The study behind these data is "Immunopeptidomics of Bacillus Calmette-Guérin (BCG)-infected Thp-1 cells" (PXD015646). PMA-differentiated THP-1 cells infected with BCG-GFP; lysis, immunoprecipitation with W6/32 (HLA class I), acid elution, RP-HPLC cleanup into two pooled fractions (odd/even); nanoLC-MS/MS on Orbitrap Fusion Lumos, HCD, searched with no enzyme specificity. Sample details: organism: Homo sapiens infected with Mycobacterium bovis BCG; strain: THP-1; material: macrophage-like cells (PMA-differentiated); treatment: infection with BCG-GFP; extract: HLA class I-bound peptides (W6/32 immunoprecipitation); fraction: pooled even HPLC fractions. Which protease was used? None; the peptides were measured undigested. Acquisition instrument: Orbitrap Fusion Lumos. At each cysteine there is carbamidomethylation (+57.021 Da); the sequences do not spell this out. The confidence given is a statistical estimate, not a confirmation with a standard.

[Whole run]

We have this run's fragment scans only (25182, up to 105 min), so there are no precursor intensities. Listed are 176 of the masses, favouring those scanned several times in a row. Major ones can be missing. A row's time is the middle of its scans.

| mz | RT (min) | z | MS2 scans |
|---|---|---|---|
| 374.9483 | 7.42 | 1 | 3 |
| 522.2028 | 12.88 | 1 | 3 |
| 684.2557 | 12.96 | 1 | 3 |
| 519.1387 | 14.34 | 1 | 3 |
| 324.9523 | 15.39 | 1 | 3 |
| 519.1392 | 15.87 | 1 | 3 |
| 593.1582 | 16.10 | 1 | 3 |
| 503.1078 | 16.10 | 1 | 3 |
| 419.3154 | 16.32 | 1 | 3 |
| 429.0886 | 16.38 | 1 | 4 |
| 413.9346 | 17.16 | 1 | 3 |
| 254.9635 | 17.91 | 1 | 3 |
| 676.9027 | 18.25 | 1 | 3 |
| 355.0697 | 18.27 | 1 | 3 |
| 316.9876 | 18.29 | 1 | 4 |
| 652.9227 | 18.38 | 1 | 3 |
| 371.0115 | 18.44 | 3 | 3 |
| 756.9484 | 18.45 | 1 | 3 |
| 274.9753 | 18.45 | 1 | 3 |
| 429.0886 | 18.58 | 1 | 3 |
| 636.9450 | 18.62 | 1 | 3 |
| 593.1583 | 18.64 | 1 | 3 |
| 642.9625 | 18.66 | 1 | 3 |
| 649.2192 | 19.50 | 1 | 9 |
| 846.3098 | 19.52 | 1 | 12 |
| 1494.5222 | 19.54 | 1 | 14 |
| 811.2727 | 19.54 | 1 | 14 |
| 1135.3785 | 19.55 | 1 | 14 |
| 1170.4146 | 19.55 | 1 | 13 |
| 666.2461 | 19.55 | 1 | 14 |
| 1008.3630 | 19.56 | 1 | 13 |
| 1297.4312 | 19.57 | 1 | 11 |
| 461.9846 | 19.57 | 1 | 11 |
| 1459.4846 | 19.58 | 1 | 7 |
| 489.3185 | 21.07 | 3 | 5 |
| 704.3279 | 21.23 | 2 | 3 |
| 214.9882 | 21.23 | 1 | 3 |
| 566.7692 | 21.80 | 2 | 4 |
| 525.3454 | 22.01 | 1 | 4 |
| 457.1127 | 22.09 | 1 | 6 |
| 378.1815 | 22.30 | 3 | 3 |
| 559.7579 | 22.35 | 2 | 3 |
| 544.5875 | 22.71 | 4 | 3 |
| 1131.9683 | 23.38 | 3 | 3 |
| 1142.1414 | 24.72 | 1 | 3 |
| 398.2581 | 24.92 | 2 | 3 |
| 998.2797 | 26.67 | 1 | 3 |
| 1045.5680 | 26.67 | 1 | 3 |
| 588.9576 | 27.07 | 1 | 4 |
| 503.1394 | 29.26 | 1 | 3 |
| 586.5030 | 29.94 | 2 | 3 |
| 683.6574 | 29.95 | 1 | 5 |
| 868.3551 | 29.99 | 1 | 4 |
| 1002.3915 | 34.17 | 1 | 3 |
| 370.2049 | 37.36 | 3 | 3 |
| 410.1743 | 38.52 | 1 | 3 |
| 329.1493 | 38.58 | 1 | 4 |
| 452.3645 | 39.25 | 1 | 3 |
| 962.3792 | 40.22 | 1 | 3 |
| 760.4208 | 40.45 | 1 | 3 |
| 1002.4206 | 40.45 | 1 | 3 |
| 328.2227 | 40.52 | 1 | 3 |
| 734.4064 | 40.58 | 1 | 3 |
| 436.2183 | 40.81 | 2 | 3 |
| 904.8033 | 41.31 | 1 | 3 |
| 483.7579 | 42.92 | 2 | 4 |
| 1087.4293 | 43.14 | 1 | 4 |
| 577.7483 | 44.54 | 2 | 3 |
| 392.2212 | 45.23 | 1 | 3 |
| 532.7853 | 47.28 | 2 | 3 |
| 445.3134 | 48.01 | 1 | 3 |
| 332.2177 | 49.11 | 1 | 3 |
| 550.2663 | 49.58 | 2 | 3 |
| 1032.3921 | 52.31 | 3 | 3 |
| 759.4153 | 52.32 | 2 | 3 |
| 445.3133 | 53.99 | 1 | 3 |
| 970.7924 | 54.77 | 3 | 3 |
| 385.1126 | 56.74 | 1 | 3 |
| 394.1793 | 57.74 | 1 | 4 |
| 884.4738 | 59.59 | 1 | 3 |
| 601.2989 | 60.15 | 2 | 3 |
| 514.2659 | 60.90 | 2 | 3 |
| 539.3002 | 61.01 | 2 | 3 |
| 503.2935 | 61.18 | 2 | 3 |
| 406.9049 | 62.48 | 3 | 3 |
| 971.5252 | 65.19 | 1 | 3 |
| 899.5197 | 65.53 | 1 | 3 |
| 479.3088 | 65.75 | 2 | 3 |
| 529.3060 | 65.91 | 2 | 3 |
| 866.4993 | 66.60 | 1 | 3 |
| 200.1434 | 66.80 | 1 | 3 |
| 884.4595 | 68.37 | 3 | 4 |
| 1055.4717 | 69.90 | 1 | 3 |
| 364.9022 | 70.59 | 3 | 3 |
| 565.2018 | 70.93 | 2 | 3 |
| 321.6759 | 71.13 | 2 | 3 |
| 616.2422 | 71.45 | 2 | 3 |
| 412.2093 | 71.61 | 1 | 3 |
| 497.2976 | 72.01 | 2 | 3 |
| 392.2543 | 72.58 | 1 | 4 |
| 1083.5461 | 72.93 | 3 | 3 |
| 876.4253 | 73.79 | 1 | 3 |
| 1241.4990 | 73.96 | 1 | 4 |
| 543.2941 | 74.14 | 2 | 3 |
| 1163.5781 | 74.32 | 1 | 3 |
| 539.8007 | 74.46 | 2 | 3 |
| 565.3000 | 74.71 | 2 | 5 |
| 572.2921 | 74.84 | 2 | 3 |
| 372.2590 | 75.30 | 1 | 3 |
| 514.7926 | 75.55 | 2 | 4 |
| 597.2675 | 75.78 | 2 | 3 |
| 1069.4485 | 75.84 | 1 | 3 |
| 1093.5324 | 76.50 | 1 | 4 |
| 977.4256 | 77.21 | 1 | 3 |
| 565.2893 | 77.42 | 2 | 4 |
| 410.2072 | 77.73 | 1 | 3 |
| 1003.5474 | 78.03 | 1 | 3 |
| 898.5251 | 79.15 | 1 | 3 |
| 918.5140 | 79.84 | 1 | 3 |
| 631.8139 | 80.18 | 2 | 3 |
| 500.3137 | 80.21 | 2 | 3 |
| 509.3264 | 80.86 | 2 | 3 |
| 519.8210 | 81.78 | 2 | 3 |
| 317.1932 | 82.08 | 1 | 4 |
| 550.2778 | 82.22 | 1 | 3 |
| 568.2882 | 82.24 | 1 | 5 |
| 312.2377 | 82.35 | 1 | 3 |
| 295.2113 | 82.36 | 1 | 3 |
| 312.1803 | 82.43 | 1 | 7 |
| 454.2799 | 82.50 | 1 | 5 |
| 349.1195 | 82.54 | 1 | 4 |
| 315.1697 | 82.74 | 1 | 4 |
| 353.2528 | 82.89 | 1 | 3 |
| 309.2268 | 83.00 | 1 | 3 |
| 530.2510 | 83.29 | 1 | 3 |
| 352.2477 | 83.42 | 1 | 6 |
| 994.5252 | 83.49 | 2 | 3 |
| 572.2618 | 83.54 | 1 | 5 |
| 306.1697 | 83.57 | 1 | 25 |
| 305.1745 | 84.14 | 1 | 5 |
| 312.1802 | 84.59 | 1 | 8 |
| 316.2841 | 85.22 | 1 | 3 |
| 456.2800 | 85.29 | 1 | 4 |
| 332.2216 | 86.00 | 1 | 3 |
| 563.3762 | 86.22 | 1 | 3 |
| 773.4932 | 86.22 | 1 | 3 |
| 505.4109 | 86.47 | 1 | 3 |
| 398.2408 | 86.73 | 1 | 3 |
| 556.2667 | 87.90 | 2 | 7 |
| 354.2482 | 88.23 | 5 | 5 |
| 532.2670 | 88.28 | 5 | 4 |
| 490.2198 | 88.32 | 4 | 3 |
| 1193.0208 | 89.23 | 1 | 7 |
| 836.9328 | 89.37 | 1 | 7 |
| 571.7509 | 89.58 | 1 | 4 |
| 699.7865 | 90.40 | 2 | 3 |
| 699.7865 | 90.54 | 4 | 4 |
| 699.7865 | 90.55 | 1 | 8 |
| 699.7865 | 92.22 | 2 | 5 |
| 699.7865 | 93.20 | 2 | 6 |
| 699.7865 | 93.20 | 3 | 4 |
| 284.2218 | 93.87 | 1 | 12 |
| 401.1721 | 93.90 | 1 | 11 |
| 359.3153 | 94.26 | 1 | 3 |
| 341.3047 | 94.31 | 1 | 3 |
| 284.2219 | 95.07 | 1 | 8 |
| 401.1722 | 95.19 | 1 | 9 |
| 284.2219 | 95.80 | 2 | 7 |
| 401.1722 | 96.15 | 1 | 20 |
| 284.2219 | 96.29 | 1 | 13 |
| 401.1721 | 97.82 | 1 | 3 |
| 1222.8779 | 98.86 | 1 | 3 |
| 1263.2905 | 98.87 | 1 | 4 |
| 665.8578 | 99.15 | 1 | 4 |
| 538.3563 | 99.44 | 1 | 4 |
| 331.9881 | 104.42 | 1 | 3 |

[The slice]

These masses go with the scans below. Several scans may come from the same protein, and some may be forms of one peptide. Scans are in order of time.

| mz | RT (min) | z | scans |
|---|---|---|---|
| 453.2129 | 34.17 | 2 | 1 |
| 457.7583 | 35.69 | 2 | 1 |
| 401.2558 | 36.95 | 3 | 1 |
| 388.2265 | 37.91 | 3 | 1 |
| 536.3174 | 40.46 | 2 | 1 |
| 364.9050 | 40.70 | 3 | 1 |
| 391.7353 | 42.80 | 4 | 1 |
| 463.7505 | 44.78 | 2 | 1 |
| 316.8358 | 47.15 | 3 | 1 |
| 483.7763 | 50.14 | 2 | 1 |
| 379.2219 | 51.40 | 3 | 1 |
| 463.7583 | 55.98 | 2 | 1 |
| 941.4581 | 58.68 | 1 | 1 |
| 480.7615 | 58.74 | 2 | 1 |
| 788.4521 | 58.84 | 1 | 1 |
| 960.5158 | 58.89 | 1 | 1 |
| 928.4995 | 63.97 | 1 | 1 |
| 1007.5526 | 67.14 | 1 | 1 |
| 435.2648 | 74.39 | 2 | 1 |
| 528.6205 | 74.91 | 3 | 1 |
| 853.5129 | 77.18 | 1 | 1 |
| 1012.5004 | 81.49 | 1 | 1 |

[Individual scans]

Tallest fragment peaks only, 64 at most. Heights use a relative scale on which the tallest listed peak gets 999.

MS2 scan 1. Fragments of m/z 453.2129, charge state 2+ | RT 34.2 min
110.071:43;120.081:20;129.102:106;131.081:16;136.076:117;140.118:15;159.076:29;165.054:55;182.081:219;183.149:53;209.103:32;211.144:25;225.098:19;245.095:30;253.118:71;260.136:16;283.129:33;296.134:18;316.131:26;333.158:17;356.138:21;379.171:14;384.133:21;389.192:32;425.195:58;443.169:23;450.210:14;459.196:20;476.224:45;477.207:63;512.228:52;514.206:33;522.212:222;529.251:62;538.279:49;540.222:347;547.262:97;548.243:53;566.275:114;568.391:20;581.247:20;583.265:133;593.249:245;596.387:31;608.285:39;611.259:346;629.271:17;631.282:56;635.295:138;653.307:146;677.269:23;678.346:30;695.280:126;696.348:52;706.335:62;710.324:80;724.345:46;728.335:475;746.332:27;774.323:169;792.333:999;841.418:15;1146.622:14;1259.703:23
Peaks accounted for:
182.081: y(1) +Y
253.118: y(2) +A
477.207: y(4) +HS
548.243: y(5) +A
695.280: y(6) +M[Oxidation]
792.333: y(7) +P
211.144: b(2) +LP
566.275: b(5) +M[Oxidation]AH
653.307: b(6) +S
724.345: b(7) +A
459.196: y(4)-H2O
631.282: y(6)-CH4SO
677.269: y(6)-H2O
728.335: y(7)-CH4SO
774.323: y(7)-H2O
635.295: b(6)-H2O
706.335: b(7)-H2O
183.149: a(2)
538.279: a(5)
696.348: a(7)
131.081: internal-SA-CO
159.076: internal-SA
209.103: internal-AH
225.098: internal-HS
245.095: internal-PM[Oxidation]
296.134: internal-AHS
316.131: internal-PM[Oxidation]A
356.138: internal-M[Oxidation]AH
443.169: internal-M[Oxidation]AHS
540.222: internal-PM[Oxidation]AHS
611.259: internal-PM[Oxidation]AHSA
110.071: imm H
136.076: imm Y
Hits:
#1 LPM[Oxidation]AHSAY (confident, 99%)

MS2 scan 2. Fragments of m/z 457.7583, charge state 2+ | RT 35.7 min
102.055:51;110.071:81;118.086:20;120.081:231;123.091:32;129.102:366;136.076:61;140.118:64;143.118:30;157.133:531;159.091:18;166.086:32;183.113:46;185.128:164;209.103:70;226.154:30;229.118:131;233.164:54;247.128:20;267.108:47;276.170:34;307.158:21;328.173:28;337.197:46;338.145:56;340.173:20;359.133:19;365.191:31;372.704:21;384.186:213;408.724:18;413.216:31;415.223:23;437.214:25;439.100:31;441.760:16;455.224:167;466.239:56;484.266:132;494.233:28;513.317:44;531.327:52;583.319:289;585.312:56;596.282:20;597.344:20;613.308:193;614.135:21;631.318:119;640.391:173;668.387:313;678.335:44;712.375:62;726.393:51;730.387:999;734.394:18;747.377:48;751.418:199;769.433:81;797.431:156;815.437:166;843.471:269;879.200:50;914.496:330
Peaks accounted for:
118.086: y(1) +V
247.128: y(2) +E
384.186: y(3) +H
455.224: y(4) +A
583.319: y(5) +K
730.387: y(6) +F
843.471: y(7) +L
185.128: b(2) +AL
531.327: b(5) +FKA
668.387: b(6) +H
797.431: b(7) +E
229.118: y(2)-H2O
437.214: y(4)-H2O
712.375: y(6)-H2O
513.317: b(5)-H2O
157.133: a(2)
640.391: a(6)
769.433: a(7)
209.103: internal-AH
267.108: internal-HE
276.170: internal-FK
337.197: internal-KAH
338.145: internal-AHE
466.239: internal-KAHE
484.266: internal-FKAH
102.055: imm E
110.071: imm H
120.081: imm F
Hits:
#1 ALFKAHEV (confident, 99%)

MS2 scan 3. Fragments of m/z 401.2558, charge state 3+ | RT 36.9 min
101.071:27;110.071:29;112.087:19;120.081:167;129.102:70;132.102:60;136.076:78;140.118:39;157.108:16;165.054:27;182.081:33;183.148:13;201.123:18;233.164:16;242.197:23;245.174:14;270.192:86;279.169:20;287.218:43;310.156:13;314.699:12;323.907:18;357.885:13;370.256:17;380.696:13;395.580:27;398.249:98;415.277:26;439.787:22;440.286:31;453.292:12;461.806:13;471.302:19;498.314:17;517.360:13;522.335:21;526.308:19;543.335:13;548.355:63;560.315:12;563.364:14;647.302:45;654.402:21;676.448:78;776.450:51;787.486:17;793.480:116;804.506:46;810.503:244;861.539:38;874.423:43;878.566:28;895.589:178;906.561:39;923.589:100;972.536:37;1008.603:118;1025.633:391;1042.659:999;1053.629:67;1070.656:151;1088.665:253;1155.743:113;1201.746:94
Peaks accounted for:
132.102: y(1) +L
279.169: y(2) +F
548.355: y(4) +RL
676.448: y(5) +K
804.506: y(6) +Q
270.192: b(2) +RL
398.249: b(3) +Q
526.308: b(4) +Q
654.402: b(5) +K
810.503: b(6) +R
923.589: b(7) +L
1070.656: b(8) +F
787.486: y(6)-NH3
793.480: b(6)-NH3
906.561: b(7)-NH3
453.292: b(7)-H2O^2
1053.629: b(8)-NH3
242.197: a(2)
370.256: a(3)
498.314: a(4)
895.589: a(7)
1042.659: a(8)
395.580: precursor-NH3^3
1201.746: precursor
101.071: imm Q
112.087: imm R-NH3
120.081: imm F
Hits:
#1 RLQQKRLFL (confident, 99%)

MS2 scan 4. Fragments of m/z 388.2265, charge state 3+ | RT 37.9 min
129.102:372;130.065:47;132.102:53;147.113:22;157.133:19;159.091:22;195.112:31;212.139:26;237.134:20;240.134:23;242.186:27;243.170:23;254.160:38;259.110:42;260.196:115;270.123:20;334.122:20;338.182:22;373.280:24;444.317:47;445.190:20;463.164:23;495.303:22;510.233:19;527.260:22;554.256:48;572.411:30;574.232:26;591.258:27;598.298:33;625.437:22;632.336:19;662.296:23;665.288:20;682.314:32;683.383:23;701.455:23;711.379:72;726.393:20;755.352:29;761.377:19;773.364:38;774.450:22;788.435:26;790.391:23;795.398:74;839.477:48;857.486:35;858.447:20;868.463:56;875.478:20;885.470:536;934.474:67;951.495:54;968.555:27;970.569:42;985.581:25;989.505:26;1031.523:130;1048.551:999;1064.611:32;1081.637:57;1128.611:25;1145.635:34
Peaks accounted for:
132.102: y(1) +L
260.196: y(2) +K
373.280: y(3) +I
444.317: y(4) +A
572.411: y(5) +K
701.455: y(6) +E
591.258: b(4)
790.391: b(6) +KA
242.186: y(2)-H2O
243.170: y(2)-NH3
970.569: y(8)-CH4SO
212.139: b(2)-CH4SO
259.110: b(2)-NH3
445.190: b(3)-NH3
527.260: b(4)-CH4SO
574.232: b(4)-NH3
726.393: b(6)-CH4SO
773.364: b(6)-NH3
839.477: b(7)-CH4SO
885.470: b(7)-H2O
463.164: internal-M[Oxidation]WE
159.091: imm W
Hits:
#1 KM[Oxidation]WEKAIKL (confident, 99%)

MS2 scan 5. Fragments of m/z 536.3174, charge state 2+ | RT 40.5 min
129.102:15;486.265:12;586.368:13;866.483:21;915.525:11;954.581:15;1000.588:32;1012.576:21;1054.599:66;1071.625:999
Peaks accounted for:
586.368: y(5)
915.525: y(8) +LTD
486.265: b(4)
866.483: b(7)-NH3
1071.625: precursor
Hits:
#1 RLTDRLQVA (probable, 90%)

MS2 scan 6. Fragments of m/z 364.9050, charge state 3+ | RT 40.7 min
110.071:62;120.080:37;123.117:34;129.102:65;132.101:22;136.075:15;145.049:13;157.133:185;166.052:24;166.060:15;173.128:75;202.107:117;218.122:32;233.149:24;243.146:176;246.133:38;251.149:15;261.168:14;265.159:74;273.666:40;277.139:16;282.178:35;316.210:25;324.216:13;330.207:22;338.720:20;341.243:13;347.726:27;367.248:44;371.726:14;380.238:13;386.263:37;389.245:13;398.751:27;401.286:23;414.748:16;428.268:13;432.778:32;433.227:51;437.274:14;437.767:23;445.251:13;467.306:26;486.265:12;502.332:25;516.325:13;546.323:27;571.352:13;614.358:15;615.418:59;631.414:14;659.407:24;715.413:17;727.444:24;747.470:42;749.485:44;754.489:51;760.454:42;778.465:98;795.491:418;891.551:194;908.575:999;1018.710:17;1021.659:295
Peaks accounted for:
132.101: y(1) +L
233.149: y(2) +T
502.332: y(4) +RI
615.418: y(5) +I
386.263: y(6)^2 +R
908.575: y(7) +H
1021.659: y(8) +I
747.470: b(6)
754.489: y(6)-NH3
891.551: y(7)-NH3
157.133: a(2)
251.149: internal-IH
110.071: imm H
Hits:
#1 AIHRIRITL (confident, 99%)

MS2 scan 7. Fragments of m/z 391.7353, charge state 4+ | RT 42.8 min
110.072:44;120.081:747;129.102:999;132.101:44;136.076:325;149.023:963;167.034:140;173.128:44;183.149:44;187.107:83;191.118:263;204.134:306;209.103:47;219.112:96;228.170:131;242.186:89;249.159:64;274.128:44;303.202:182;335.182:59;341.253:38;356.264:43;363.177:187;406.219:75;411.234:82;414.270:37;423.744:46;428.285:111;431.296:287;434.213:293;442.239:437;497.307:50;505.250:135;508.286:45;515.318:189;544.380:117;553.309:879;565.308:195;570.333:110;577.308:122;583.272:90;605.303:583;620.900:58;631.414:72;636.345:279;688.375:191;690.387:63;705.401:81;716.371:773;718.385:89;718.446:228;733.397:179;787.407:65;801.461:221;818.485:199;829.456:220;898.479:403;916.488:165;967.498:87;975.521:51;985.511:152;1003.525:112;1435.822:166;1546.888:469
Peaks accounted for:
204.134: y(2) +KG
303.202: y(3) +V
431.296: y(4) +K
544.380: y(5) +L
631.414: y(6) +S
718.446: y(7) +S
1435.822: y(13)
570.333: b(5)
733.397: b(6) +Y
423.744: b(7)^2 +L
187.107: y(2)-NH3
414.270: y(4)-NH3
553.309: b(5)-NH3
716.371: b(6)-NH3
829.456: b(7)-NH3
916.488: b(8)-NH3
1003.525: b(9)-NH3
705.401: a(6)
341.253: internal-LKV
356.264: internal-KVK
428.285: internal-SLKV
442.239: internal-GRLD
136.076: imm Y
Hits:
#1 KGRLDYLSSLKVKG (confident, 99%)

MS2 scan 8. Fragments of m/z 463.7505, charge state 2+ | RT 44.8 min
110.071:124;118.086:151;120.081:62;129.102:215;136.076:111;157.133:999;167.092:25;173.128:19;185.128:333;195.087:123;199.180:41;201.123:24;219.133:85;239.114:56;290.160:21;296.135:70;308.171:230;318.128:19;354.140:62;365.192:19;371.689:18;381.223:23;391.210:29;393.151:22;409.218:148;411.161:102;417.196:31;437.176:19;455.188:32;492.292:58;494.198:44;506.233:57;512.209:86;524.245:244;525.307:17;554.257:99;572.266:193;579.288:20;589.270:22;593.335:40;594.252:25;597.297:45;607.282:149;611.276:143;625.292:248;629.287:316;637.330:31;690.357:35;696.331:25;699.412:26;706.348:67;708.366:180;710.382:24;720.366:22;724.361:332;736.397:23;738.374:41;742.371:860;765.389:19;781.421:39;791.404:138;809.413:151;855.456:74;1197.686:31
Peaks accounted for:
118.086: y(1) +V
219.133: y(2) +T
572.266: y(5) +HTD
629.287: y(6) +G
742.371: y(7) +L
371.689: y(7)^2
855.456: y(8) +L
185.128: b(2) +AL
492.292: b(5) +LGH
593.335: b(6) +T
708.366: b(7) +D
809.413: b(8) +T
201.123: y(2)-H2O
417.196: y(4)-H2O
554.257: y(5)-H2O
611.276: y(6)-H2O
724.361: y(7)-H2O
690.357: b(7)-H2O
791.404: b(8)-H2O
157.133: a(2)
781.421: a(8)
167.092: internal-GH-CO
195.087: internal-GH
239.114: internal-HT
296.135: internal-GHT
308.171: internal-LGH
318.128: internal-TDT
354.140: internal-HTD
409.218: internal-LGHT
411.161: internal-GHTD
455.188: internal-HTDT
110.071: imm H
Hits:
#1 ALLGHTDTV (confident, 99%)

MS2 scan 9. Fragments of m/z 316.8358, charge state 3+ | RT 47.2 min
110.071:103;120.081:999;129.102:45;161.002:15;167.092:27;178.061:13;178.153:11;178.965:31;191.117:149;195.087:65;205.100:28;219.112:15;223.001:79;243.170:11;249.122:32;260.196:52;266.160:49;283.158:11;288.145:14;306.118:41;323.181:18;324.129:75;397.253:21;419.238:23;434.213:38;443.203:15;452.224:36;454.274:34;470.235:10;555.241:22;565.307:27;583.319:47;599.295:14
Peaks accounted for:
260.196: y(2) +KL
397.253: y(3) +H
454.274: y(4) +G
583.319: y(5) +E
219.112: b(2) +FA
243.170: y(2)-NH3
565.307: y(5)-H2O
283.158: y(5)-H2O^2
191.117: a(2)
167.092: internal-GH-CO
195.087: internal-GH
266.160: internal-HK
306.118: internal-EGH-H2O
323.181: internal-GHK
324.129: internal-EGH
452.224: internal-EGHK
110.071: imm H
120.081: imm F
Hits:
#1 FAFEGHKL (confident, 99%)

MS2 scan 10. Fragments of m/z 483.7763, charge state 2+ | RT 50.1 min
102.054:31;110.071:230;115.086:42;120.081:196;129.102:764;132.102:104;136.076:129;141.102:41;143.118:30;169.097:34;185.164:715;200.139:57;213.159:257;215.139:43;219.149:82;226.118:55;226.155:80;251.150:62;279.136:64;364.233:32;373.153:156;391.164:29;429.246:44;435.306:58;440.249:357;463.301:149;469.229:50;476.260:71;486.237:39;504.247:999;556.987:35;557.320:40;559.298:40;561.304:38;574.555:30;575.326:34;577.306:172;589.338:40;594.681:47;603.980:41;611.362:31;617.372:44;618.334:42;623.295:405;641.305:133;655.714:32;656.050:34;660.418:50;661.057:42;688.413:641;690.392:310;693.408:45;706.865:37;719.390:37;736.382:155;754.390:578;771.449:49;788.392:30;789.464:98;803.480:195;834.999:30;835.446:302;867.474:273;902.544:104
Peaks accounted for:
132.102: y(1) +L
279.136: y(2) +M[Oxidation]
504.247: y(5) +PGA
641.305: y(6) +H
754.390: y(7) +I
867.474: y(8) +I
213.159: b(2) +VI
463.301: b(4) +IH
617.372: b(6) +PG
688.413: b(7) +A
835.446: b(8) +M[Oxidation]
215.139: y(2)-CH4SO
440.249: y(5)-CH4SO
577.306: y(6)-CH4SO
690.392: y(7)-CH4SO
803.480: y(8)-CH4SO
771.449: b(8)-CH4SO
185.164: a(2)
435.306: a(4)
660.418: a(7)
226.118: internal-PGA
251.150: internal-IH
364.233: internal-IIH
373.153: internal-PGAM[Oxidation]
110.071: imm H
Hits:
#1 VIIHPGAM[Oxidation]L (confident, 99%)

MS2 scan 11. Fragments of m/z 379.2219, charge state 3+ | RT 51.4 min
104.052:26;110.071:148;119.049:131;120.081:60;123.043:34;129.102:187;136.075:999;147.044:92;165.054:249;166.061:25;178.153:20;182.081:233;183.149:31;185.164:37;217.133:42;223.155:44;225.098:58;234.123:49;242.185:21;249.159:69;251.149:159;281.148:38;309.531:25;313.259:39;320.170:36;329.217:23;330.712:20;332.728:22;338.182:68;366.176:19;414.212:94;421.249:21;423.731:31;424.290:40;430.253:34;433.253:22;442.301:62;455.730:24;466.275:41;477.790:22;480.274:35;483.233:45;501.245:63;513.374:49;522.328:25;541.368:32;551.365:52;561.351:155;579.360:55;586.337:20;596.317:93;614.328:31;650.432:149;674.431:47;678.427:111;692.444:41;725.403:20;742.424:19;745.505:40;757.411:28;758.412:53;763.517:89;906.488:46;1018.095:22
Peaks accounted for:
182.081: y(1) +Y
281.148: y(2) +V
522.328: y(4) +KI
430.253: y(7)^2 +HSI
414.212: b(3) +YLH
501.245: b(4) +S
614.328: b(5) +I
742.424: b(6) +K
477.790: b(8)^2 +IV
421.249: y(7)-H2O^2
483.233: b(4)-H2O
596.317: b(5)-H2O
725.403: b(6)-NH3
249.159: a(2)
586.337: a(5)
223.155: internal-LH-CO
225.098: internal-HS
242.185: internal-IK
251.149: internal-LH
320.170: internal-LHS-H2O
329.217: internal-SIK
338.182: internal-LHS
442.301: internal-SIKI
466.275: internal-HSIK
110.071: imm H
136.075: imm Y
Hits:
#1 YLHSIKIVY (confident, 99%)

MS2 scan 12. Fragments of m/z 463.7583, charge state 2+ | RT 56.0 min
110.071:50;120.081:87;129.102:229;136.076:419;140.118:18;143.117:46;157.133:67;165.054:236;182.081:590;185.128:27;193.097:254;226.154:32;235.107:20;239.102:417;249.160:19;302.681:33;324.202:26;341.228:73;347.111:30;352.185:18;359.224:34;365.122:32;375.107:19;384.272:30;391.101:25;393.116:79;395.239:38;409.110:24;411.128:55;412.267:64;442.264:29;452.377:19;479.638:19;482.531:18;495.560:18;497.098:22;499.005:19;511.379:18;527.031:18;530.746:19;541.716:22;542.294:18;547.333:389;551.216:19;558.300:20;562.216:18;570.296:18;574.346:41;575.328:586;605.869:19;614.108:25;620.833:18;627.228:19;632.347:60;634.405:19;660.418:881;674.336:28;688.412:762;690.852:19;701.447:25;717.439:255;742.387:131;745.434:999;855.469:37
Peaks accounted for:
182.081: y(1) +Y
239.102: y(2) +G
352.185: y(3) +L
742.387: y(6) +RAY
855.469: y(7) +L
185.128: b(2) +AL
341.228: b(3) +R
412.267: b(4) +A
575.328: b(5) +Y
688.412: b(6) +L
745.434: b(7) +G
324.202: b(3)-NH3
395.239: b(4)-NH3
558.300: b(5)-NH3
157.133: a(2)
384.272: a(4)
547.333: a(5)
660.418: a(6)
717.439: a(7)
235.107: internal-AY
136.076: imm Y
Hits:
#1 ALRAYLGY (confident, 99%)

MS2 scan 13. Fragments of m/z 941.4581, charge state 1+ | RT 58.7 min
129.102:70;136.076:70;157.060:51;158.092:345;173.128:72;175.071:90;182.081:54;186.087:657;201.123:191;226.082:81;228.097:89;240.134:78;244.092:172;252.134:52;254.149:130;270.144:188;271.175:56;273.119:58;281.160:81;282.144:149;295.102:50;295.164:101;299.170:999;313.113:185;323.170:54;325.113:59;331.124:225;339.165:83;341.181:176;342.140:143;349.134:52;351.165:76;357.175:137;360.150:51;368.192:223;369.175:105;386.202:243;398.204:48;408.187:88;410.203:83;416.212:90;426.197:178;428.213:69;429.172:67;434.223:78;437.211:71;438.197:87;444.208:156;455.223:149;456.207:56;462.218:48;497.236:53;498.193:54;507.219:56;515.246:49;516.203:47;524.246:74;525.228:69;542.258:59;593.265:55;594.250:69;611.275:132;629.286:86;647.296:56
Peaks accounted for:
182.081: y(1) +Y
295.164: y(2) +L
186.087: b(2) +NA
299.170: b(3) +I
386.202: b(4) +S
647.296: b(7) +SSS
368.192: b(4)-H2O
369.175: b(4)-NH3
455.223: b(5)-H2O
456.207: b(5)-NH3
542.258: b(6)-H2O
629.286: b(7)-H2O
158.092: a(2)
271.175: a(3)
157.060: internal-SS-H2O
173.128: internal-IS-CO
175.071: internal-SS
201.123: internal-IS
349.134: internal-SSSS
136.076: imm Y
Hits:
#1 NAISSSSLY (confident, 99%)

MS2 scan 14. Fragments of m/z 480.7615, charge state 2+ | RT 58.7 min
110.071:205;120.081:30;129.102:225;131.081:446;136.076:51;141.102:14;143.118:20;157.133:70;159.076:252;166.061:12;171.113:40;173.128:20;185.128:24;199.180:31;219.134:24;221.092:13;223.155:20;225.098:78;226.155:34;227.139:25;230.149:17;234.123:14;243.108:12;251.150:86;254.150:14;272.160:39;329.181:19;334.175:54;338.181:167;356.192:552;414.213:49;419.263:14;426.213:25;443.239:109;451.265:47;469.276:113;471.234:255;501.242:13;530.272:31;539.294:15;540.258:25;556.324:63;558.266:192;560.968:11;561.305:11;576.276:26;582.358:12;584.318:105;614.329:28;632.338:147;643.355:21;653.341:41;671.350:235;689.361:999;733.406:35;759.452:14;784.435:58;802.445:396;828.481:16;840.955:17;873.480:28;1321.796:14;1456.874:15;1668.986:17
Peaks accounted for:
219.134: y(2) +SL
356.192: y(3) +H
469.276: y(4) +L
632.338: y(5) +Y
689.361: y(6) +G
802.445: y(7) +L
873.480: y(8) +A
159.076: b(2) +SA
272.160: b(3) +L
329.181: b(4) +G
338.181: y(3)-H2O
451.265: y(4)-H2O
614.329: y(5)-H2O
671.350: y(6)-H2O
784.435: y(7)-H2O
254.150: b(3)-H2O
131.081: a(2)
143.118: internal-LG-CO
157.133: internal-AL-CO
171.113: internal-LG
185.128: internal-AL
221.092: internal-GY
223.155: internal-LH-CO
225.098: internal-HS
251.150: internal-LH
334.175: internal-LGY
414.213: internal-YLH
471.234: internal-GYLH
501.242: internal-YLHS
110.071: imm H
136.076: imm Y
Hits:
#1 SALGYLHSL (possible, 45%)
#2 SALGYLHSI (possible, 45%)

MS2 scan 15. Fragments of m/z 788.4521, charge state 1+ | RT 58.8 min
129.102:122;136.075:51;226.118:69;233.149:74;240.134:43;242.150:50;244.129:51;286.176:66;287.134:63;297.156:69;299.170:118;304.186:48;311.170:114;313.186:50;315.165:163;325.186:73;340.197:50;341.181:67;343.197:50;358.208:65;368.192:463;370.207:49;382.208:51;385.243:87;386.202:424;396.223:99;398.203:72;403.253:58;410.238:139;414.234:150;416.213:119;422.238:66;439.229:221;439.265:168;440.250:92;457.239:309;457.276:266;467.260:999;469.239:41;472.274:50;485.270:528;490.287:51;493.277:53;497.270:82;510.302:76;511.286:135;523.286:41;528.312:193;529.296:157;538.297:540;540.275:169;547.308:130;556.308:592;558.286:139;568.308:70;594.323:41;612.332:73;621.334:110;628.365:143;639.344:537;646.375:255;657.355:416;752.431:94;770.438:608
Peaks accounted for:
233.149: y(2) +TL
304.186: y(3) +A
403.253: y(4) +V
490.287: y(5) +S
547.308: y(6) +G
646.375: y(7) +V
242.150: b(3) +AAV
299.170: b(4) +G
386.202: b(5) +S
485.270: b(6) +V
556.308: b(7) +A
657.355: b(8) +T
286.176: y(3)-H2O
385.243: y(4)-H2O
472.274: y(5)-H2O
529.296: y(6)-H2O
628.365: y(7)-H2O
368.192: b(5)-H2O
467.260: b(6)-H2O
538.297: b(7)-H2O
639.344: b(8)-H2O
358.208: a(5)
457.276: a(6)
528.312: a(7)
770.438: precursor-H2O
226.118: internal-VGS-H2O
244.129: internal-VGS
315.165: internal-AVGS
343.197: internal-VGSV
Hits:
#1 AAVGSVATL (confident, 99%)

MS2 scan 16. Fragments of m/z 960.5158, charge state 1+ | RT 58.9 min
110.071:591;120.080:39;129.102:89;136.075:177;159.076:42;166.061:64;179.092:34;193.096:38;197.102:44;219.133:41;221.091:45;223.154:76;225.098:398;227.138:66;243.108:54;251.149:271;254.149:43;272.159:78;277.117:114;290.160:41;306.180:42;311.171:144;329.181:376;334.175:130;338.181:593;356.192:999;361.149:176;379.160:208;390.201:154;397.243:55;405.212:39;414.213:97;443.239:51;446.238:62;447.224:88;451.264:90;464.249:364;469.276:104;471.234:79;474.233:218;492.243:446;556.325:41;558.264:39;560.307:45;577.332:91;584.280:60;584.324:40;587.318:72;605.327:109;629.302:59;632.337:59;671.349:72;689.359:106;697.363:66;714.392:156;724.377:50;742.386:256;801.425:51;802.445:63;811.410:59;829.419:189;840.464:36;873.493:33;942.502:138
Peaks accounted for:
219.133: y(2) +SL
356.192: y(3) +H
469.276: y(4) +L
632.337: y(5) +Y
689.359: y(6) +G
802.445: y(7) +L
159.076: b(2) +SA
272.159: b(3) +L
329.181: b(4) +G
492.243: b(5) +Y
605.327: b(6) +L
742.386: b(7) +H
829.419: b(8) +S
338.181: y(3)-H2O
451.264: y(4)-H2O
671.349: y(6)-H2O
311.171: b(4)-H2O
474.233: b(5)-H2O
587.318: b(6)-H2O
724.377: b(7)-H2O
811.410: b(8)-H2O
464.249: a(5)
577.332: a(6)
714.392: a(7)
801.425: a(8)
942.502: precursor-H2O
193.096: internal-GY-CO
197.102: internal-HS-CO
221.091: internal-GY
223.154: internal-LH-CO
225.098: internal-HS
251.149: internal-LH
334.175: internal-LGY
405.212: internal-ALGY
414.213: internal-YLH
471.234: internal-GYLH
110.071: imm H
136.075: imm Y
Hits:
#1 SALGYLHSL (possible, 45%)
#2 SALGYLHSI (possible, 45%)

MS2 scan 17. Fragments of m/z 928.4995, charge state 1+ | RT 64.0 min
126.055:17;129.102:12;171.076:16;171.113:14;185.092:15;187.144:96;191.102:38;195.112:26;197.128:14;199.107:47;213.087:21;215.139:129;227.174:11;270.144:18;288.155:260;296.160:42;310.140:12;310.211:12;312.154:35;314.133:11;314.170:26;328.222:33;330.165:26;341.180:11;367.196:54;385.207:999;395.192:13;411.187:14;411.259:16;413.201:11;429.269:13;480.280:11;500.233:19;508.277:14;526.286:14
Peaks accounted for:
191.102: y(2) +TA
288.155: y(3) +P
385.207: y(4) +P
500.233: y(5) +D
215.139: b(2) +TL
328.222: b(3) +L
429.269: b(4) +T
270.144: y(3)-H2O
367.196: y(4)-H2O
411.259: b(4)-H2O
526.286: b(5)-H2O
187.144: a(2)
171.113: internal-PT-CO
185.092: internal-DP-CO
195.112: internal-PP
199.107: internal-PT
213.087: internal-DP
227.174: internal-LL
296.160: internal-PPT
310.140: internal-DPP
312.154: internal-LTD-H2O
314.133: internal-TDP
330.165: internal-LTD
411.187: internal-TDPP
Hits:
#1 TLLTDPPTA (confident, 99%)

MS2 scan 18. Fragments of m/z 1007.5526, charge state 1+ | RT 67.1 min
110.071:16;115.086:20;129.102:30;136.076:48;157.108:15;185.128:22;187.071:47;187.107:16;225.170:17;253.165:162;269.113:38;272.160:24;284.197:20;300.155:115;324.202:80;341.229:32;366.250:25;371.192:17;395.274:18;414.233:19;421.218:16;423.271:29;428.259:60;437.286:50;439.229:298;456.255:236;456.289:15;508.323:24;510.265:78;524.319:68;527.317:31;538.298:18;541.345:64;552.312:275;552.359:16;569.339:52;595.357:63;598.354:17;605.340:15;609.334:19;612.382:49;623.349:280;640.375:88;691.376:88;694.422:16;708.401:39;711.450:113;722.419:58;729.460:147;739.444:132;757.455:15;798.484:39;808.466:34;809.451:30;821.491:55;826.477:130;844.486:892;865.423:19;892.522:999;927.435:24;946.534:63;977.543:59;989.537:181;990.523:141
Peaks accounted for:
269.113: y(2) +SY
708.401: y(6)
821.491: y(7) +I
892.522: y(8) +A
187.071: b(2) +DA
300.155: b(3) +I
456.255: b(4) +R
569.339: b(5) +L
640.375: b(6) +A
739.444: b(7) +V
826.477: b(8) +S
691.376: y(6)-NH3
439.229: b(4)-NH3
623.349: b(6)-NH3
722.419: b(7)-NH3
808.466: b(8)-H2O
809.451: b(8)-NH3
272.160: a(3)
428.259: a(4)
541.345: a(5)
612.382: a(6)
711.450: a(7)
798.484: a(8)
989.537: precursor-H2O
990.523: precursor-NH3
185.128: internal-AI
187.107: internal-VS
284.197: internal-LAV
341.229: internal-AIR
136.076: imm Y
Hits:
#1 DAIRLAVSY (confident, 99%)

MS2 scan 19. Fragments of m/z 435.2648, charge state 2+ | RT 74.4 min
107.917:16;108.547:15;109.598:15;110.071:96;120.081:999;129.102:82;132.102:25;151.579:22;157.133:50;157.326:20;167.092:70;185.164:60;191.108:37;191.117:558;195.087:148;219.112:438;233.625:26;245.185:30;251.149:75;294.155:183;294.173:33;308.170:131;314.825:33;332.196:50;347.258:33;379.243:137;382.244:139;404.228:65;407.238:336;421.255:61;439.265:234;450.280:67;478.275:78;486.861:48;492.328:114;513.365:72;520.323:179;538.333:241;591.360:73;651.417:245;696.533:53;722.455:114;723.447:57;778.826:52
Peaks accounted for:
132.102: y(1) +L
245.185: y(2) +L
382.244: y(3) +H
439.265: y(4) +G
538.333: y(5) +V
651.417: y(6) +L
722.455: y(7) +A
219.112: b(2) +FA
332.196: b(3) +L
421.255: y(4)-H2O
191.117: a(2)
167.092: internal-GH-CO
195.087: internal-GH
251.149: internal-HL
294.155: internal-VGH
308.170: internal-GHL
407.238: internal-LVGH
110.071: imm H
120.081: imm F
Hits:
#1 FALVGHLL (confident, 99%)

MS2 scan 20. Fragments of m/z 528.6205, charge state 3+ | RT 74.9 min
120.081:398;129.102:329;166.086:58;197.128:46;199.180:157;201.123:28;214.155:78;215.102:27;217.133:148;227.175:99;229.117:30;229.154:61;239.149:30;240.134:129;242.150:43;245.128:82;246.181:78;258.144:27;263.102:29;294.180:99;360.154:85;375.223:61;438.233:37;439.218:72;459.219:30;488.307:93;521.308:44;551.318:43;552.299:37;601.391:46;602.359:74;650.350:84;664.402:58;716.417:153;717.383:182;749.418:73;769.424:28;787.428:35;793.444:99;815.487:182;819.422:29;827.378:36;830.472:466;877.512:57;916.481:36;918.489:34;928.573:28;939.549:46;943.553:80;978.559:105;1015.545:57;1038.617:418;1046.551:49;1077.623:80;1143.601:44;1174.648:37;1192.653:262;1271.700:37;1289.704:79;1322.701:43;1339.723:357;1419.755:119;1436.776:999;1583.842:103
Peaks accounted for:
166.086: y(1) +F
294.180: y(2) +K
521.308: y(4) +VQ
650.350: y(5) +E
749.418: y(6) +V
877.512: y(7) +K
978.559: y(8) +T
1077.623: y(9) +V
1192.653: y(10) +D
1339.723: y(11) +F
1436.776: y(12) +P
245.128: b(2) +FP
1174.648: y(10)-H2O
1322.701: y(11)-NH3
1419.755: y(12)-NH3
217.133: a(2)
1583.842: precursor
201.123: internal-VT
215.102: internal-DV
229.117: internal-VE
263.102: internal-FD
360.154: internal-PFD
120.081: imm F
Hits:
#1 FPFDVTKVEVQKF (confident, 99%)
Probable co-eluting peptide: QLVDIIEKV/2 at m/z 528.82, with b(2) 242.150, y(2) 246.181, y(3) 375.223, y(4) 488.307, y(5) 601.391, y(6) 716.417, y(7) 815.487, y(8) 928.573, b(8) 939.549

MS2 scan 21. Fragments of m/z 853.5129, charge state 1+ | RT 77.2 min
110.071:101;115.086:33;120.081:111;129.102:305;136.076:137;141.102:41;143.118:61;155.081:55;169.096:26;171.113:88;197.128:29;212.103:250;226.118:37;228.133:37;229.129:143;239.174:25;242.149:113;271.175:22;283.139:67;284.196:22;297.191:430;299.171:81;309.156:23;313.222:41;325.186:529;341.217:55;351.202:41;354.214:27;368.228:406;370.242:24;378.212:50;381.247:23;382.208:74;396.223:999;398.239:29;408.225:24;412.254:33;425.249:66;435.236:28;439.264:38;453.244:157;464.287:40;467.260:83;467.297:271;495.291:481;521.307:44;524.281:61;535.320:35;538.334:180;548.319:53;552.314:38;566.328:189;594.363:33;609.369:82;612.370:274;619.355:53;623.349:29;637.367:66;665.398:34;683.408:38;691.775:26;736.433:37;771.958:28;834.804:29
Peaks accounted for:
612.370: y(7)
683.408: y(8) +A
171.113: b(2) +GL
242.149: b(3) +A
396.223: b(5) +PG
453.244: b(6) +G
566.328: b(7) +L
637.367: b(8) +A
736.433: b(9) +V
378.212: b(5)-H2O
435.236: b(6)-H2O
548.319: b(7)-H2O
619.355: b(8)-H2O
143.118: a(2)
368.228: a(5)
425.249: a(6)
538.334: a(7)
609.369: a(8)
212.103: internal-PGG
226.118: internal-APG
228.133: internal-GGL
283.139: internal-APGG
284.196: internal-LAV
299.171: internal-GGLA
325.186: internal-PGGL
341.217: internal-GLAV
495.291: internal-PGGLAV
Hits:
#1 GLAPGGLAVV (confident, 98%)

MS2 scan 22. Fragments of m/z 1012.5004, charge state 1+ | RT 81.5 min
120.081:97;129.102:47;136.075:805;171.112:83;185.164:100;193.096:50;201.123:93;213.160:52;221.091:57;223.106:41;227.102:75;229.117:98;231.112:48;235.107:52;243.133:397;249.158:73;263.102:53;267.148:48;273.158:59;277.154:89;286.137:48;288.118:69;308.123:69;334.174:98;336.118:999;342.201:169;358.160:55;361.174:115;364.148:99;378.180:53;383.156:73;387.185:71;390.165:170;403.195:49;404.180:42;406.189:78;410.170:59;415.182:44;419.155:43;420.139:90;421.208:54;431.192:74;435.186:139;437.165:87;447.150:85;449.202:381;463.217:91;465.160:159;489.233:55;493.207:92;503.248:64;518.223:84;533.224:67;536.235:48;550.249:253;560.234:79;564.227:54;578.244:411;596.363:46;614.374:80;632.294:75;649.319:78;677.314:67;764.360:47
Peaks accounted for:
223.106: y(2) +GF
336.118: b(3) +DGY
449.202: b(4) +L
578.244: b(5) +E
677.314: b(6) +V
431.192: b(4)-H2O
560.234: b(5)-H2O
308.123: a(3)
421.208: a(4)
550.249: a(5)
649.319: a(6)
334.174: internal-GYL
342.201: internal-LEV
463.217: internal-GYLE
120.081: imm F
136.075: imm Y
Hits:
#1 DGYLEVIGF (probable, 85%)

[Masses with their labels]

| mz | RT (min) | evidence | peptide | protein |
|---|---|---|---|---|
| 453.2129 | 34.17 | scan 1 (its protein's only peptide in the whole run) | LPM[Oxidation]AHSAY | SMG8 (rests on one peptide) |
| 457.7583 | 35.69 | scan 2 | ALFKAHEV | DOCK5 |
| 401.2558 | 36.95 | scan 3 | RLQQKRLFL | SIK2 |
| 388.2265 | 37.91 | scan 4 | KM[Oxidation]WEKAIKL | DOCK5 |
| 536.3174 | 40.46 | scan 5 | RLTDRLQVA | PIM2 |
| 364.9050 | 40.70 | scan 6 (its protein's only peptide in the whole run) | AIHRIRITL | RPS20 (rests on one peptide) |
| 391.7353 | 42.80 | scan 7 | KGRLDYLSSLKVKG | SLC3A2 |
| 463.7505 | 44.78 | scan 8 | ALLGHTDTV | WDFY3 |
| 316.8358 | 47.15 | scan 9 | FAFEGHKL | VPS11 |
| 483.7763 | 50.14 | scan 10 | VIIHPGAM[Oxidation]L | WDFY3 |
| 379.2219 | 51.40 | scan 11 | YLHSIKIVY | SGK3 |
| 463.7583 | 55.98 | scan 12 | ALRAYLGY | CEBPB |
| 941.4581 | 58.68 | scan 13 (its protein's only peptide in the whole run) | NAISSSSLY | CRTC1 (rests on one peptide) |
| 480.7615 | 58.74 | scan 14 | SALGYLHSL (I or L uncertain) | SGK3 (or a close relative) |
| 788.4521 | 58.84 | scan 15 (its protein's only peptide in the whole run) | AAVGSVATL | ALKBH1 (rests on one peptide) |
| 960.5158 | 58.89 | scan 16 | SALGYLHSL (I or L uncertain) | SGK3 (or a close relative) |
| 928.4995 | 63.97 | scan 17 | TLLTDPPTA | VPS11 |
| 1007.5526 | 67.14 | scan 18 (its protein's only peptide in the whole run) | DAIRLAVSY | RABL2A (or a close relative) (rests on one peptide) |
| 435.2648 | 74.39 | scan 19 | FALVGHLL | NF1 |
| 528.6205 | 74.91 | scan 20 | FPFDVTKVEVQKF | RBM12B |
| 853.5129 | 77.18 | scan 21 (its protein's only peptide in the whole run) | GLAPGGLAVV | WIZ (rests on one peptide) |
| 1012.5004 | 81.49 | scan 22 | DGYLEVIGF | DGKZ (or a close relative) |

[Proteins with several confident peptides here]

- Scans 2 and 4: 2 peptides of Dedicator of cytokinesis protein 5 (DOCK5, Q9H7D0, Homo sapiens). These scans cover residues 182-189 and 1312-1320 of its 1870 residues.
- Scans 8 and 10: 2 peptides of WD repeat and FYVE domain-containing protein 3 (WDFY3, Q8IZQ1, Homo sapiens). These scans cover residues 845-853 and 3122-3130 of its 3526 residues.
- Scans 9 and 17: 2 peptides of Vacuolar protein sorting-associated protein 11 homolog (VPS11, Q9H270, Homo sapiens). These scans cover residues 267-274 and 911-919 of its 941 residues.
- Scans 11, 14 and 16: 2 peptides of Serine/threonine-protein kinase Sgk3 (SGK3, Q96BR1, Homo sapiens). These scans cover residues 272-284 of its 496 residues. 1 of the peptides could also come from a close relative.